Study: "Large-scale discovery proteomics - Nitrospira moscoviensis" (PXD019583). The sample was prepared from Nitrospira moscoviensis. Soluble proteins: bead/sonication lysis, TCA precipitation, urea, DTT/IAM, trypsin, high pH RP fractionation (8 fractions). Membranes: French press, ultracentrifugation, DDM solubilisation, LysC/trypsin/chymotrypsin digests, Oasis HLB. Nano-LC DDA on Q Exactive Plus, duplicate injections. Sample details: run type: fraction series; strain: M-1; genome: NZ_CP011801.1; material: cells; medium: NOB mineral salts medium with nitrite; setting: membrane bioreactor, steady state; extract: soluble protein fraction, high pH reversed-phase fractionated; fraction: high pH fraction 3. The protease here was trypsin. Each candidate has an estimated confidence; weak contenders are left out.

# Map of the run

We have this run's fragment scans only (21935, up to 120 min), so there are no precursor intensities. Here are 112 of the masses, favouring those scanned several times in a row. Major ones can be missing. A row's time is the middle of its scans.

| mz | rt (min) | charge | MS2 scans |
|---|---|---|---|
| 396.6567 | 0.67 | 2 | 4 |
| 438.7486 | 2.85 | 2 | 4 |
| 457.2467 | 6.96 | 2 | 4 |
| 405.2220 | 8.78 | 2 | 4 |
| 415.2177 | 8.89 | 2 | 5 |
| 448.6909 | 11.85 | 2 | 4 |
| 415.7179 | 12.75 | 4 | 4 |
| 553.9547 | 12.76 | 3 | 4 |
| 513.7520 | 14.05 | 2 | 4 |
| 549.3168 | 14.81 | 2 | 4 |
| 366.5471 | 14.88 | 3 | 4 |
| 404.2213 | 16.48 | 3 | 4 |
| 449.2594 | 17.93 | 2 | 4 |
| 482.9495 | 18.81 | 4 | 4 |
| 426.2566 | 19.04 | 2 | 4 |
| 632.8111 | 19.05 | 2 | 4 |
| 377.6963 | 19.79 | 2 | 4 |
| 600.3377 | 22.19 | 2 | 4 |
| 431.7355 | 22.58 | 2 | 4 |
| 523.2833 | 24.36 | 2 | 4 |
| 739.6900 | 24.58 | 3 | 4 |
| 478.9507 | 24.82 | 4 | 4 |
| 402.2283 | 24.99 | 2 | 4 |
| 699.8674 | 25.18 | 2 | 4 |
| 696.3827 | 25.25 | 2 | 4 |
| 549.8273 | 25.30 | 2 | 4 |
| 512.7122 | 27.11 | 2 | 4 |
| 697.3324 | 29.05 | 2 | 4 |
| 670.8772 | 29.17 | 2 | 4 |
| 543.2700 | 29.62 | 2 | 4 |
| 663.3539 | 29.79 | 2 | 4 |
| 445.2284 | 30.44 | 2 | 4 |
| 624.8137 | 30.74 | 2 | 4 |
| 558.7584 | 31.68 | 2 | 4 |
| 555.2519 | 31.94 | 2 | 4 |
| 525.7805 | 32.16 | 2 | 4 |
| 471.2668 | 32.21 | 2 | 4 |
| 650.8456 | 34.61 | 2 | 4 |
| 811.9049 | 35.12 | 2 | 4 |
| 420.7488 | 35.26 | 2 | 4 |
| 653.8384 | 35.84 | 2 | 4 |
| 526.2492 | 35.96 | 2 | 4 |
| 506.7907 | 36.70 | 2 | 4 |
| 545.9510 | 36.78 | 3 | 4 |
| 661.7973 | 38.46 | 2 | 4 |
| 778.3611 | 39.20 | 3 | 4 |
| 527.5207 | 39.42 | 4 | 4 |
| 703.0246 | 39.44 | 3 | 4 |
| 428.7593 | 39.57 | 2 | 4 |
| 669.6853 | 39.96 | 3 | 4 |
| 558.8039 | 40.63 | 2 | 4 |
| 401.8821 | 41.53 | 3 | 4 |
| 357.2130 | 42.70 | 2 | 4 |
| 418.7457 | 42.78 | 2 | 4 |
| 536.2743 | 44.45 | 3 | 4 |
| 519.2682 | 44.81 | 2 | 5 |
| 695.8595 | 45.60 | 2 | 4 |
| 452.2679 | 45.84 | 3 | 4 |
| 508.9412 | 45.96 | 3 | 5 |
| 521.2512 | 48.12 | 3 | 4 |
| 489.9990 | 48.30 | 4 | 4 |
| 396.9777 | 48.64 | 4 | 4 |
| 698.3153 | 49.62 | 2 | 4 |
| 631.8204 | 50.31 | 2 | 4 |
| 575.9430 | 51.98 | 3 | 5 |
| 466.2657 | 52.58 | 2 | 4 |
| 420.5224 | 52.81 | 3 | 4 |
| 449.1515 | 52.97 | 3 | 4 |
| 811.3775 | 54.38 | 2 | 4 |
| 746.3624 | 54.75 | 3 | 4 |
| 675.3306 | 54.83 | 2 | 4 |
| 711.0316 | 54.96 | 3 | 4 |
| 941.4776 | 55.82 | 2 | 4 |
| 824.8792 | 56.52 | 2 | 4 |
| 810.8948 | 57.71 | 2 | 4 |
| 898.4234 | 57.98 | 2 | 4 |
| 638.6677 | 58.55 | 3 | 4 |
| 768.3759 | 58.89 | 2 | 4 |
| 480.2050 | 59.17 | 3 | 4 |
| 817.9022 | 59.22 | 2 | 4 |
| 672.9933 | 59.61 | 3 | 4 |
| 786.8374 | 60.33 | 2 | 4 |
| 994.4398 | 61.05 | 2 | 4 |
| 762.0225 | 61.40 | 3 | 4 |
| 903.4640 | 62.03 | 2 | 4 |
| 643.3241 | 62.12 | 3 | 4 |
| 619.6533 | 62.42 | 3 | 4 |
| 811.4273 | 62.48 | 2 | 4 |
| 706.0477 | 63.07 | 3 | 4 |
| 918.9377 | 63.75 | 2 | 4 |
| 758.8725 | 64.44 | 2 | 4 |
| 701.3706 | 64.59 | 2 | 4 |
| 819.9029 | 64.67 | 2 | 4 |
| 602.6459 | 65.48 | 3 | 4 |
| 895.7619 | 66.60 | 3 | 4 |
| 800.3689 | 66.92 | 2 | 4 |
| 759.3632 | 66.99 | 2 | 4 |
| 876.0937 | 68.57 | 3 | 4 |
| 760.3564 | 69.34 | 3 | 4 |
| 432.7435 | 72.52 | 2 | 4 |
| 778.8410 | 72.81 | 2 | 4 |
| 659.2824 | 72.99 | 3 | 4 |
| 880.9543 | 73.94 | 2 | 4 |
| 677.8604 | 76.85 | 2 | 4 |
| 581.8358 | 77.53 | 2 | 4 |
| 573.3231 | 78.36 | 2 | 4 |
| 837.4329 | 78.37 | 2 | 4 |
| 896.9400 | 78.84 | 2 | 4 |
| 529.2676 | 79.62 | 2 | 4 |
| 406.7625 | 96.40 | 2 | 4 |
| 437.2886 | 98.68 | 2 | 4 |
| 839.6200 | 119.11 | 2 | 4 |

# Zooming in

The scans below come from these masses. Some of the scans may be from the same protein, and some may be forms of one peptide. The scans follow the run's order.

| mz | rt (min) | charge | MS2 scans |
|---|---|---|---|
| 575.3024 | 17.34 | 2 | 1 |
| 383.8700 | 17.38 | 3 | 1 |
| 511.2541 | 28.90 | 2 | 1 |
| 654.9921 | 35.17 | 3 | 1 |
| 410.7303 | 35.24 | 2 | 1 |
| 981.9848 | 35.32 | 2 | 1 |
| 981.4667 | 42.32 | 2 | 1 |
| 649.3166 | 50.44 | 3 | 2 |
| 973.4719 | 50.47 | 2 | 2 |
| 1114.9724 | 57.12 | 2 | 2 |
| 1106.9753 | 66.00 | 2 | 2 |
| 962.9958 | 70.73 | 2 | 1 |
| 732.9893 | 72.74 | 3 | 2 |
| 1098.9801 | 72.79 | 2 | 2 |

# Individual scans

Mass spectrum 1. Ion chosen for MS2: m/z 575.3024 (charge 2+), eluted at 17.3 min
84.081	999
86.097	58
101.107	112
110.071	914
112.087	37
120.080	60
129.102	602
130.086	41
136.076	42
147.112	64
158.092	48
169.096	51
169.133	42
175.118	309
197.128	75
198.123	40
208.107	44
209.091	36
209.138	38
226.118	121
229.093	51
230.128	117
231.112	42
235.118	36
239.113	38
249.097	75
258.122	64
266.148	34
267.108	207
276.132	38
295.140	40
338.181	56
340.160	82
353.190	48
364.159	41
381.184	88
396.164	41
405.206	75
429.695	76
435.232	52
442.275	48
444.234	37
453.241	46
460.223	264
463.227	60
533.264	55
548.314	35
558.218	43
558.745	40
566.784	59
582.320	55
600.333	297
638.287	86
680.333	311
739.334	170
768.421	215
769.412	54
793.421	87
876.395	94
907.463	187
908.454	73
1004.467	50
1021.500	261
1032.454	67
Sequence: KNNIFQTER
Match confidence: almost certain, 99%
Source protein: Cupin type-2 domain-containing protein (NITMOv2_3236, A0A0K2GFA1)
Ion assignments: 84.081 -> imm(K-NH3), 86.097 -> imm(L/I), 101.107 -> a1, 112.087 -> imm(R-NH3), 120.080 -> imm(F), 158.092 -> y1-NH3, 175.118 -> y1, 226.118 -> b2-NH3, 340.160 -> b3-NH3, 405.206 -> y3, 453.241 -> b4-NH3, 533.264 -> y4, 566.784 -> precursor-NH3++, 680.333 -> y5, 793.421 -> y6, 907.463 -> y7, 1004.467 -> y8-NH3, 1021.500 -> y8

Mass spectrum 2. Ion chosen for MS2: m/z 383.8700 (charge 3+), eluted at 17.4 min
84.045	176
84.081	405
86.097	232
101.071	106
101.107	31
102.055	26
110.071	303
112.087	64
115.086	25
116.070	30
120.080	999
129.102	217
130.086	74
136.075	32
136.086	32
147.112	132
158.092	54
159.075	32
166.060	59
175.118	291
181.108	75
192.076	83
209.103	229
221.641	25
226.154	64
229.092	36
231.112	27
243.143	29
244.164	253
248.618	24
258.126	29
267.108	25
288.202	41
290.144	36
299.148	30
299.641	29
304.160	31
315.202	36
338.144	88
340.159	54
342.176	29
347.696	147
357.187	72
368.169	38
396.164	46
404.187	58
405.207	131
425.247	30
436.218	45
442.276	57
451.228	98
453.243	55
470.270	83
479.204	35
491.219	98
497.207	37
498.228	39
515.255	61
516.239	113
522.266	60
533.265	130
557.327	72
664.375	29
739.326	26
Same neutral mass as scan 1, at another charge and at about the same time. Recurring here: scan 1's y1, y3 and y4.
Sequence: KNNIFQTER
Match confidence: almost certain, 99%
Source protein: Cupin type-2 domain-containing protein (NITMOv2_3236, A0A0K2GFA1)
Ion assignments: 84.045 -> imm(E-H2O), 84.081 -> imm(K-NH3), 86.097 -> imm(L/I), 101.071 -> imm(Q), 101.107 -> a1, 102.055 -> imm(E), 112.087 -> imm(R-NH3), 120.080 -> imm(F), 158.092 -> y1-NH3, 175.118 -> y1, 243.143 -> b2, 304.160 -> y2, 340.159 -> b3-NH3, 342.176 -> internal NNI, 357.187 -> b3, 405.207 -> y3, 442.276 -> a4, 453.243 -> b4-NH3, 470.270 -> b4, 515.255 -> y4-H2O, 516.239 -> y4-NH3, 533.265 -> y4

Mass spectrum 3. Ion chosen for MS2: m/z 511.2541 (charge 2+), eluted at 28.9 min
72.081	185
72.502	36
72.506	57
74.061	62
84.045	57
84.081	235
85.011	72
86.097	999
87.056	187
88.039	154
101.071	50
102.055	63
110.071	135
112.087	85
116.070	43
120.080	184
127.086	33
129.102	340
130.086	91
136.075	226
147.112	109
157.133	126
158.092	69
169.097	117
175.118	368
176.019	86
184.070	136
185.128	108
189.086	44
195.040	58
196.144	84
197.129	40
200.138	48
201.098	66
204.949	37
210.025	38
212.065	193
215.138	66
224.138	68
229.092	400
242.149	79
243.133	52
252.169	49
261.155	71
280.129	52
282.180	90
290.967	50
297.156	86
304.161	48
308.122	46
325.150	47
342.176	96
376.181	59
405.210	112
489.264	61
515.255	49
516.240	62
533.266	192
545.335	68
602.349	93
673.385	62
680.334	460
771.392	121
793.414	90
Compared with scan 2, this peptide measures about 128.09 Da lighter. Recurring here: that scan's y1, y2, y3 and y4. Shifted by that mass: that scan's b3 to 229.092 (b2 here), b4 to 342.176 (b3 here).
Sequence: NNIFQTER
Match confidence: almost certain, 99%
Source protein: Cupin type-2 domain-containing protein (NITMOv2_3236, A0A0K2GFA1)
Ion assignments: 74.061 -> imm(T), 84.045 -> imm(E-H2O), 86.097 -> imm(L/I), 87.056 -> a1, 101.071 -> imm(Q), 102.055 -> imm(E), 112.087 -> imm(R-NH3), 120.080 -> imm(F), 158.092 -> y1-NH3, 175.118 -> y1, 201.098 -> a2, 212.065 -> b2-NH3, 229.092 -> b2, 304.161 -> y2, 325.150 -> b3-NH3, 342.176 -> b3, 405.210 -> y3, 515.255 -> y4-H2O, 516.240 -> y4-NH3, 533.266 -> y4, 680.334 -> y5, 793.414 -> y6

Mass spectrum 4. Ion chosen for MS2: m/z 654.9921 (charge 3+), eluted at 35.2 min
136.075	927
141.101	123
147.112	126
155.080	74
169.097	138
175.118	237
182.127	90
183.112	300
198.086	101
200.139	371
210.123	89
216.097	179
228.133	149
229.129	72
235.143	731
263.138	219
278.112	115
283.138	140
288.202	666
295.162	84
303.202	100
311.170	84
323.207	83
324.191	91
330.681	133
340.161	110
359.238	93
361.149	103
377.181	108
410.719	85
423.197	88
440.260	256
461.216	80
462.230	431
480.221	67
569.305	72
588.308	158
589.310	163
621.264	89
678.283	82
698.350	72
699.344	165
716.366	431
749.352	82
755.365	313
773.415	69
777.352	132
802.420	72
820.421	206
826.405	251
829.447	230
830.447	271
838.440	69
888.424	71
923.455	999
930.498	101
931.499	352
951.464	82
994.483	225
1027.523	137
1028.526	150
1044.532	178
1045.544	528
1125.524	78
Sequence: QVLGPGQGTMAPAGEEHGVK
Match confidence: almost certain, 99%
Source protein: Cupin type-2 domain-containing protein (NITMOv2_3236, A0A0K2GFA1)
Ion assignments: 147.112 -> y1, 200.139 -> a2, 210.123 -> b2-H2O, 228.133 -> b2, 283.138 -> internal PGQ, 303.202 -> y3, 323.207 -> b3-H2O, 324.191 -> b3-NH3, 340.161 -> internal GPGQ, 423.197 -> internal EHGV, 440.260 -> y4, 462.230 -> y9++, 569.305 -> y5, 621.264 -> internal PAGEEH, 698.350 -> y6, 755.365 -> y7, 820.421 -> b9-H2O, 826.405 -> y8, 838.440 -> b9, 923.455 -> y9, 951.464 -> b10-H2O, 994.483 -> y10, 1125.524 -> y11
Likely also present: VYNTIQQGDLR (2+), giving 175.118 -> y1, 263.138 -> b2, 288.202 -> y2, 377.181 -> b3, 588.308 -> y5, 716.366 -> y6, 829.447 -> y7, 930.498 -> y8

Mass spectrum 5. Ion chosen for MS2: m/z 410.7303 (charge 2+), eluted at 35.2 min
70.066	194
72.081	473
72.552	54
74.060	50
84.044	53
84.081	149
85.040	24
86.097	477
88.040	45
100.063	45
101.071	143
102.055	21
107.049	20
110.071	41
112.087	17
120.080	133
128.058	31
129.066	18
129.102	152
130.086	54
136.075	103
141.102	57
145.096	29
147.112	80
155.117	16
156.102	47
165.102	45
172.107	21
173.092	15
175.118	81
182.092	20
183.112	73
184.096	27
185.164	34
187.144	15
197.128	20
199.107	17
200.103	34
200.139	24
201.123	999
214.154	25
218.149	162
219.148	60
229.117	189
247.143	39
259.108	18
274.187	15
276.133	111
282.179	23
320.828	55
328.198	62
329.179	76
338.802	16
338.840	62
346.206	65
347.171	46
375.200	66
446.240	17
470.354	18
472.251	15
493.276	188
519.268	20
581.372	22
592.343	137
Sequence: DLVFQAK
Match confidence: almost certain, 98%
Source protein: Ribonuclease Y (rny, A0A0K2GHX4)
Ion assignments: 72.081 -> imm(V), 84.044 -> imm(Q-NH3), 84.081 -> imm(K-NH3), 86.097 -> imm(L/I), 88.040 -> a1, 101.071 -> imm(Q), 120.080 -> imm(F), 129.102 -> y1-H2O, 130.086 -> y1-NH3, 147.112 -> y1, 172.107 -> internal QA-CO, 200.103 -> internal QA, 200.139 -> y2-H2O, 201.123 -> a2, 218.149 -> y2, 229.117 -> b2, 247.143 -> y4++, 276.133 -> internal FQ, 328.198 -> y3-H2O, 329.179 -> y3-NH3, 346.206 -> y3, 347.171 -> internal FQA, 375.200 -> internal VFQ, 446.240 -> internal VFQA, 493.276 -> y4, 592.343 -> y5

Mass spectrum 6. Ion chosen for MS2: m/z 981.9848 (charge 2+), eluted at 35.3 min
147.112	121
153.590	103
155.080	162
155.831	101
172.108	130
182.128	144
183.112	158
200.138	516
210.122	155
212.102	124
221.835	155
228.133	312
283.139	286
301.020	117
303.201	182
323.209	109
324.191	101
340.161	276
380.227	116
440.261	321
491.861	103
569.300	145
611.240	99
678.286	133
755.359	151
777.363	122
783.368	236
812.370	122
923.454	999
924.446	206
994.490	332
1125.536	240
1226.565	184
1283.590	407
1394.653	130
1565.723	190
The same neutral mass as scan 4, at another charge and at about the same time. Recurring here: scan 4's y1, y3, y4, y5, y7, y9, y10 and y11.
Sequence: QVLGPGQGTMAPAGEEHGVK
Match confidence: almost certain, 99%
Source protein: Cupin type-2 domain-containing protein (NITMOv2_3236, A0A0K2GFA1)
Ion assignments: 147.112 -> y1, 155.080 -> internal GP, 200.138 -> a2, 210.122 -> b2-H2O, 212.102 -> internal GPG, 228.133 -> b2, 283.139 -> internal PGQ, 303.201 -> y3, 323.209 -> b3-H2O, 324.191 -> b3-NH3, 340.161 -> internal GPGQ, 380.227 -> b4-H2O, 440.261 -> y4, 569.300 -> y5, 755.359 -> y7, 783.368 -> y16++, 923.454 -> y9, 994.490 -> y10, 1125.536 -> y11, 1226.565 -> y12, 1283.590 -> y13, 1394.653 -> b15, 1565.723 -> y16

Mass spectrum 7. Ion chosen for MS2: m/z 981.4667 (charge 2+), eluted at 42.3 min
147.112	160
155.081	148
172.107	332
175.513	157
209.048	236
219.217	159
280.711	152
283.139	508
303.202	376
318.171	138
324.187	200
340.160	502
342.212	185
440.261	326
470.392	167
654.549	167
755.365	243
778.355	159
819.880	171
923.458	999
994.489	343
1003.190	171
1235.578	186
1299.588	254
Compared with scan 4, this peptide measures about 1.04 Da lighter. Recurring here: scan 4's y1, y3, y4, y7, y9 and y10.
Sequence: [Gln->pyro-Glu]-QVLGPGQGTM[Oxidation]APAGEEHGVK
Match confidence: highly likely, 90%
Source protein: Cupin type-2 domain-containing protein (NITMOv2_3236, A0A0K2GFA1)
Ion assignments: 147.112 -> y1, 155.081 -> internal GP, 283.139 -> internal PGQ, 303.202 -> y3, 324.187 -> b3, 340.160 -> internal GPGQ, 440.261 -> y4, 755.365 -> y7, 819.880 -> y17++, 923.458 -> y9, 994.489 -> y10, 1299.588 -> y13

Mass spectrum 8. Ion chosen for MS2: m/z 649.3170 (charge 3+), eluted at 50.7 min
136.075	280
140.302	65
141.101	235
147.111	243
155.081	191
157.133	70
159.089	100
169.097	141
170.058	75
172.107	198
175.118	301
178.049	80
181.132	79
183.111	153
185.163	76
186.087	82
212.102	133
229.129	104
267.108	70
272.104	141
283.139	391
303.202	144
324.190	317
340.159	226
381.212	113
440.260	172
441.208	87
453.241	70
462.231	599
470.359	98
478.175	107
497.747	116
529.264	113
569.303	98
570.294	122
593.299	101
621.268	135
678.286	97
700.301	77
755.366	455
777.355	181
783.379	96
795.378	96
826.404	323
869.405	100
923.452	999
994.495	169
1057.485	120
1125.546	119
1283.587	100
Relative to scan 7, the neutral mass is about 15.99 Da lighter. Shared peaks include that scan's b3, y1, y3, y4, y7, y9 and y10. Shifted by that mass: scan 7's y13 to 1283.587.
Sequence: [Gln->pyro-Glu]-QVLGPGQGTMAPAGEEHGVK
Match confidence: almost certain, 99%
Source protein: Cupin type-2 domain-containing protein (NITMOv2_3236, A0A0K2GFA1)
Ion assignments: 141.101 -> internal AP-CO, 147.111 -> y1, 155.081 -> internal GP, 169.097 -> internal AP, 183.111 -> a2, 186.087 -> internal GQ, 212.102 -> internal GPG, 267.108 -> internal EH, 283.139 -> internal PGQ, 303.202 -> y3, 324.190 -> b3, 340.159 -> internal GPGQ, 381.212 -> b4, 440.260 -> y4, 441.208 -> internal PGQGT, 462.231 -> y9++, 497.747 -> y10++, 569.303 -> y5, 755.366 -> y7, 783.379 -> y16++, 826.404 -> y8, 923.452 -> y9, 994.495 -> y10, 1125.546 -> y11, 1283.587 -> y13

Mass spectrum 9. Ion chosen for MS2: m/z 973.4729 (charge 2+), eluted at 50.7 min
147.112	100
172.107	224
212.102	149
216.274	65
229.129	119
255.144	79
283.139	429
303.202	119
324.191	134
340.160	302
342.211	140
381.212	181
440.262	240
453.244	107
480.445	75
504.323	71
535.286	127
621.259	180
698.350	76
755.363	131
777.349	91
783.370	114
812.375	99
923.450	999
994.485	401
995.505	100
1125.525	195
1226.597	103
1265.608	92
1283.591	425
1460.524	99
Same neutral mass as scan 8, at another charge and at about the same time. Shared peaks include that scan's y3, y4, y7, y9, y10, y11, y13 and y16++.
Sequence: [Gln->pyro-Glu]-QVLGPGQGTMAPAGEEHGVK
Match confidence: almost certain, 99%
Source protein: Cupin type-2 domain-containing protein (NITMOv2_3236, A0A0K2GFA1)
Ion assignments: 147.112 -> y1, 212.102 -> internal GPG, 283.139 -> internal PGQ, 303.202 -> y3, 324.191 -> b3, 340.160 -> internal GPGQ, 381.212 -> b4, 440.262 -> y4, 535.286 -> b6, 621.259 -> internal PAGEEH, 698.350 -> y6, 755.363 -> y7, 783.370 -> y16++, 923.450 -> y9, 994.485 -> y10, 1125.525 -> y11, 1226.597 -> y12, 1265.608 -> y13-H2O, 1283.591 -> y13

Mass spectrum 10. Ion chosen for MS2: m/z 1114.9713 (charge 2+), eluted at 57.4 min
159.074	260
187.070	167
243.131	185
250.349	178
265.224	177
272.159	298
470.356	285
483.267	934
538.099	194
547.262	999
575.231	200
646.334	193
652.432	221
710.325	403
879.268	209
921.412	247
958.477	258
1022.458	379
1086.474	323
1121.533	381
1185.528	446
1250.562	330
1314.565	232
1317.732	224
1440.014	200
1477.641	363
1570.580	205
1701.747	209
Sequence: SAIEGETYEYTQM[Oxidation]YPGM[Oxidation]AR
Match confidence: highly likely, 90%
Source protein: Rubrerythrin (rbr, A0A0K2GF07)
Ion assignments: 159.074 -> b2, 272.159 -> b3, 483.267 -> y5-CH4SO, 547.262 -> y5, 710.325 -> y6, 1185.528 -> y10-CH4SO, 1314.565 -> y11-CH4SO, 1477.641 -> y12-CH4SO

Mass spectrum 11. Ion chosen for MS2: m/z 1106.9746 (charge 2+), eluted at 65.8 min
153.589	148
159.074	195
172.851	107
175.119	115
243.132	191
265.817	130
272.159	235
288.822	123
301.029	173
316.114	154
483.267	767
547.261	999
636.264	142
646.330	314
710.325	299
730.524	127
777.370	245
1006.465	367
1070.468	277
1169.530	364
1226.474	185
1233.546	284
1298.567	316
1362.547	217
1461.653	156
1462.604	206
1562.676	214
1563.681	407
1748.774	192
Against scan 10, this peptide measures about 15.99 Da lighter. The peaks in common include that scan's b2, b3, y5 and y6.
Sequence: SAIEGETYEYTQMYPGM[Oxidation]AR
Match confidence: highly likely, 90%
Source protein: Rubrerythrin (rbr, A0A0K2GF07)
Ion assignments: 159.074 -> b2, 175.119 -> y1, 272.159 -> b3, 316.114 -> internal EGE, 483.267 -> y5-CH4SO, 547.261 -> y5, 646.330 -> y6-CH4SO, 710.325 -> y6, 777.370 -> y7-CH4SO, 1006.465 -> y9-CH4SO, 1070.468 -> y9, 1169.530 -> y10-CH4SO, 1233.546 -> y10, 1298.567 -> y11-CH4SO, 1562.676 -> y13-CH4SO

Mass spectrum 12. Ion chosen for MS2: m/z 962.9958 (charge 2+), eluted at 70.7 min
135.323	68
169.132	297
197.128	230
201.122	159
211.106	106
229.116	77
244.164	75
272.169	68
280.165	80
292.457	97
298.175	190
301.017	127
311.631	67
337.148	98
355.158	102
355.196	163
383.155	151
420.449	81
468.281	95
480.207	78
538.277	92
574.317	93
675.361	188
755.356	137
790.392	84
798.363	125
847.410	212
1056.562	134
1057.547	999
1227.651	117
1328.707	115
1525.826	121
Sequence: EVGDPVTGIPIGN[Deamidated]TEANLK
Match confidence: almost certain, 98%
Source protein: Rubrerythrin (rbr, A0A0K2GF07)
Ion assignments: 169.132 -> internal PV-CO, 197.128 -> internal PV, 201.122 -> a2, 211.106 -> b2-H2O, 229.116 -> b2, 280.165 -> internal PVT-H2O, 298.175 -> internal PVT, 355.196 -> internal PVTG, 383.155 -> b4-H2O, 468.281 -> internal PVTGI, 480.207 -> b5-H2O, 574.317 -> y5, 675.361 -> y6, 755.356 -> b8, 790.392 -> y7, 847.410 -> y8, 1057.547 -> y10, 1227.651 -> y12, 1328.707 -> y13

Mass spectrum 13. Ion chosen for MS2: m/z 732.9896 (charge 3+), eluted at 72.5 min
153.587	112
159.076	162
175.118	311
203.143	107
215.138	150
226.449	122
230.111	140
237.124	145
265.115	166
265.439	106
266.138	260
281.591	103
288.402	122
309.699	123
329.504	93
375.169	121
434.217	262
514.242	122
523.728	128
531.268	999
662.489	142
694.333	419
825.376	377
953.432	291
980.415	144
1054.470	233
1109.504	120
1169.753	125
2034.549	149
Against scan 11, this peptide measures about 15.99 Da lighter. The peaks in common include that scan's b2 and y1. Moved by the same mass: scan 11's y5 to 531.268, y6 to 694.333, y9 to 1054.470.
Sequence: SAIEGETYEYTQMYPGMAR
Match confidence: almost certain, 99%
Source protein: Rubrerythrin (rbr, A0A0K2GF07)
Ion assignments: 159.076 -> b2, 175.118 -> y1, 230.111 -> internal TQ, 237.124 -> internal TY-CO, 265.115 -> internal TY, 266.138 -> y5++, 434.217 -> y4, 514.242 -> y5-NH3, 531.268 -> y5, 694.333 -> y6, 825.376 -> y7, 953.432 -> y8, 980.415 -> b9, 1054.470 -> y9

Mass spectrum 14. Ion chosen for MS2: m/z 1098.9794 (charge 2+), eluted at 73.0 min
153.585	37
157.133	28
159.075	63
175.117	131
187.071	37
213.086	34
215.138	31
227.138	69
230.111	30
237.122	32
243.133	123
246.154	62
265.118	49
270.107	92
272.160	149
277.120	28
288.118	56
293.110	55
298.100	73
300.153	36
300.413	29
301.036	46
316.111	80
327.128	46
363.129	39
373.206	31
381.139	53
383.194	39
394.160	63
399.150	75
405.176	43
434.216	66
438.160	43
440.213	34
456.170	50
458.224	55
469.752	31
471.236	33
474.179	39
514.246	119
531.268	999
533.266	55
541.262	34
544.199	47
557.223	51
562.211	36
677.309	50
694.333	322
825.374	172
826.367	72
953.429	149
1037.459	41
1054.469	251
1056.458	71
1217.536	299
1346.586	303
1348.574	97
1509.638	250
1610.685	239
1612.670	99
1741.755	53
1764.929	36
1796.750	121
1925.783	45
The same neutral mass as scan 13, at another charge and at about the same time. Shared peaks include that scan's b2, y1, y4, y5, y6, y7, y8 and y9.
Sequence: SAIEGETYEYTQMYPGMAR
Match confidence: almost certain, 99%
Source protein: Rubrerythrin (rbr, A0A0K2GF07)
Ion assignments: 159.075 -> b2, 175.117 -> y1, 187.071 -> internal EG, 215.138 -> internal IE-CO, 230.111 -> internal TQ, 237.122 -> internal TY-CO, 243.133 -> internal IE, 246.154 -> y2, 265.118 -> internal TY, 270.107 -> internal GET-H2O, 272.160 -> b3, 288.118 -> internal GET, 293.110 -> internal YE, 298.100 -> internal EGE-H2O, 300.153 -> internal IEG, 316.111 -> internal EGE, 383.194 -> b4-H2O, 394.160 -> internal ETY, 434.216 -> y4, 438.160 -> internal YEY-H2O, 440.213 -> b5-H2O, 456.170 -> internal YEY, 458.224 -> b5, 514.246 -> y5-NH3, 531.268 -> y5, 557.223 -> internal TYEY, 677.309 -> y6-NH3, 694.333 -> y6, 825.374 -> y7, 953.429 -> y8, 1037.459 -> y9-NH3, 1054.469 -> y9, 1217.536 -> y10, 1346.586 -> y11, 1509.638 -> y12, 1610.685 -> y13, 1796.750 -> y15, 1925.783 -> y16

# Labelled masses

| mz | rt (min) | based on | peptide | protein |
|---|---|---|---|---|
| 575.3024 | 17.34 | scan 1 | KNNIFQTER | Cupin type-2 domain-containing protein (A0A0K2GFA1) |
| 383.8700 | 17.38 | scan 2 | KNNIFQTER | Cupin type-2 domain-containing protein (A0A0K2GFA1) |
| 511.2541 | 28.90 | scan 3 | NNIFQTER | Cupin type-2 domain-containing protein (A0A0K2GFA1) |
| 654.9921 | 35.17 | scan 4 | QVLGPGQGTMAPAGEEHGVK | Cupin type-2 domain-containing protein (A0A0K2GFA1) |
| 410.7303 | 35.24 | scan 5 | DLVFQAK | rny |
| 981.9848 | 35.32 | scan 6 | QVLGPGQGTMAPAGEEHGVK | Cupin type-2 domain-containing protein (A0A0K2GFA1) |
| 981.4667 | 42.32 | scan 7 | [Gln->pyro-Glu]-QVLGPGQGTM[Oxidation]APAGEEHGVK | Cupin type-2 domain-containing protein (A0A0K2GFA1) |
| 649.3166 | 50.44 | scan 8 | [Gln->pyro-Glu]-QVLGPGQGTMAPAGEEHGVK | Cupin type-2 domain-containing protein (A0A0K2GFA1) |
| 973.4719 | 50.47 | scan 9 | [Gln->pyro-Glu]-QVLGPGQGTMAPAGEEHGVK | Cupin type-2 domain-containing protein (A0A0K2GFA1) |
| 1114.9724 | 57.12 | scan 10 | SAIEGETYEYTQM[Oxidation]YPGM[Oxidation]AR | rbr |
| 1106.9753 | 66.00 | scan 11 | SAIEGETYEYTQMYPGM[Oxidation]AR | rbr |
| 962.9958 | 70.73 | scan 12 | EVGDPVTGIPIGN[Deamidated]TEANLK | rbr |
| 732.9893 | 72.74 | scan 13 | SAIEGETYEYTQMYPGMAR | rbr |
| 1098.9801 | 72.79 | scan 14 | SAIEGETYEYTQMYPGMAR | rbr |

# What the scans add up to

- Scans 1, 2, 3, 4, 6, 7, 8 and 9: 3 peptides of Cupin type-2 domain-containing protein (NITMOv2_3236, A0A0K2GFA1). These scans cover residues 19-27 and 69-88 of its 105 residues.
- Scans 10, 11, 12, 13 and 14: 2 peptides of Rubrerythrin (rbr, A0A0K2GF07). These scans cover residues 67-104 of its 141 residues.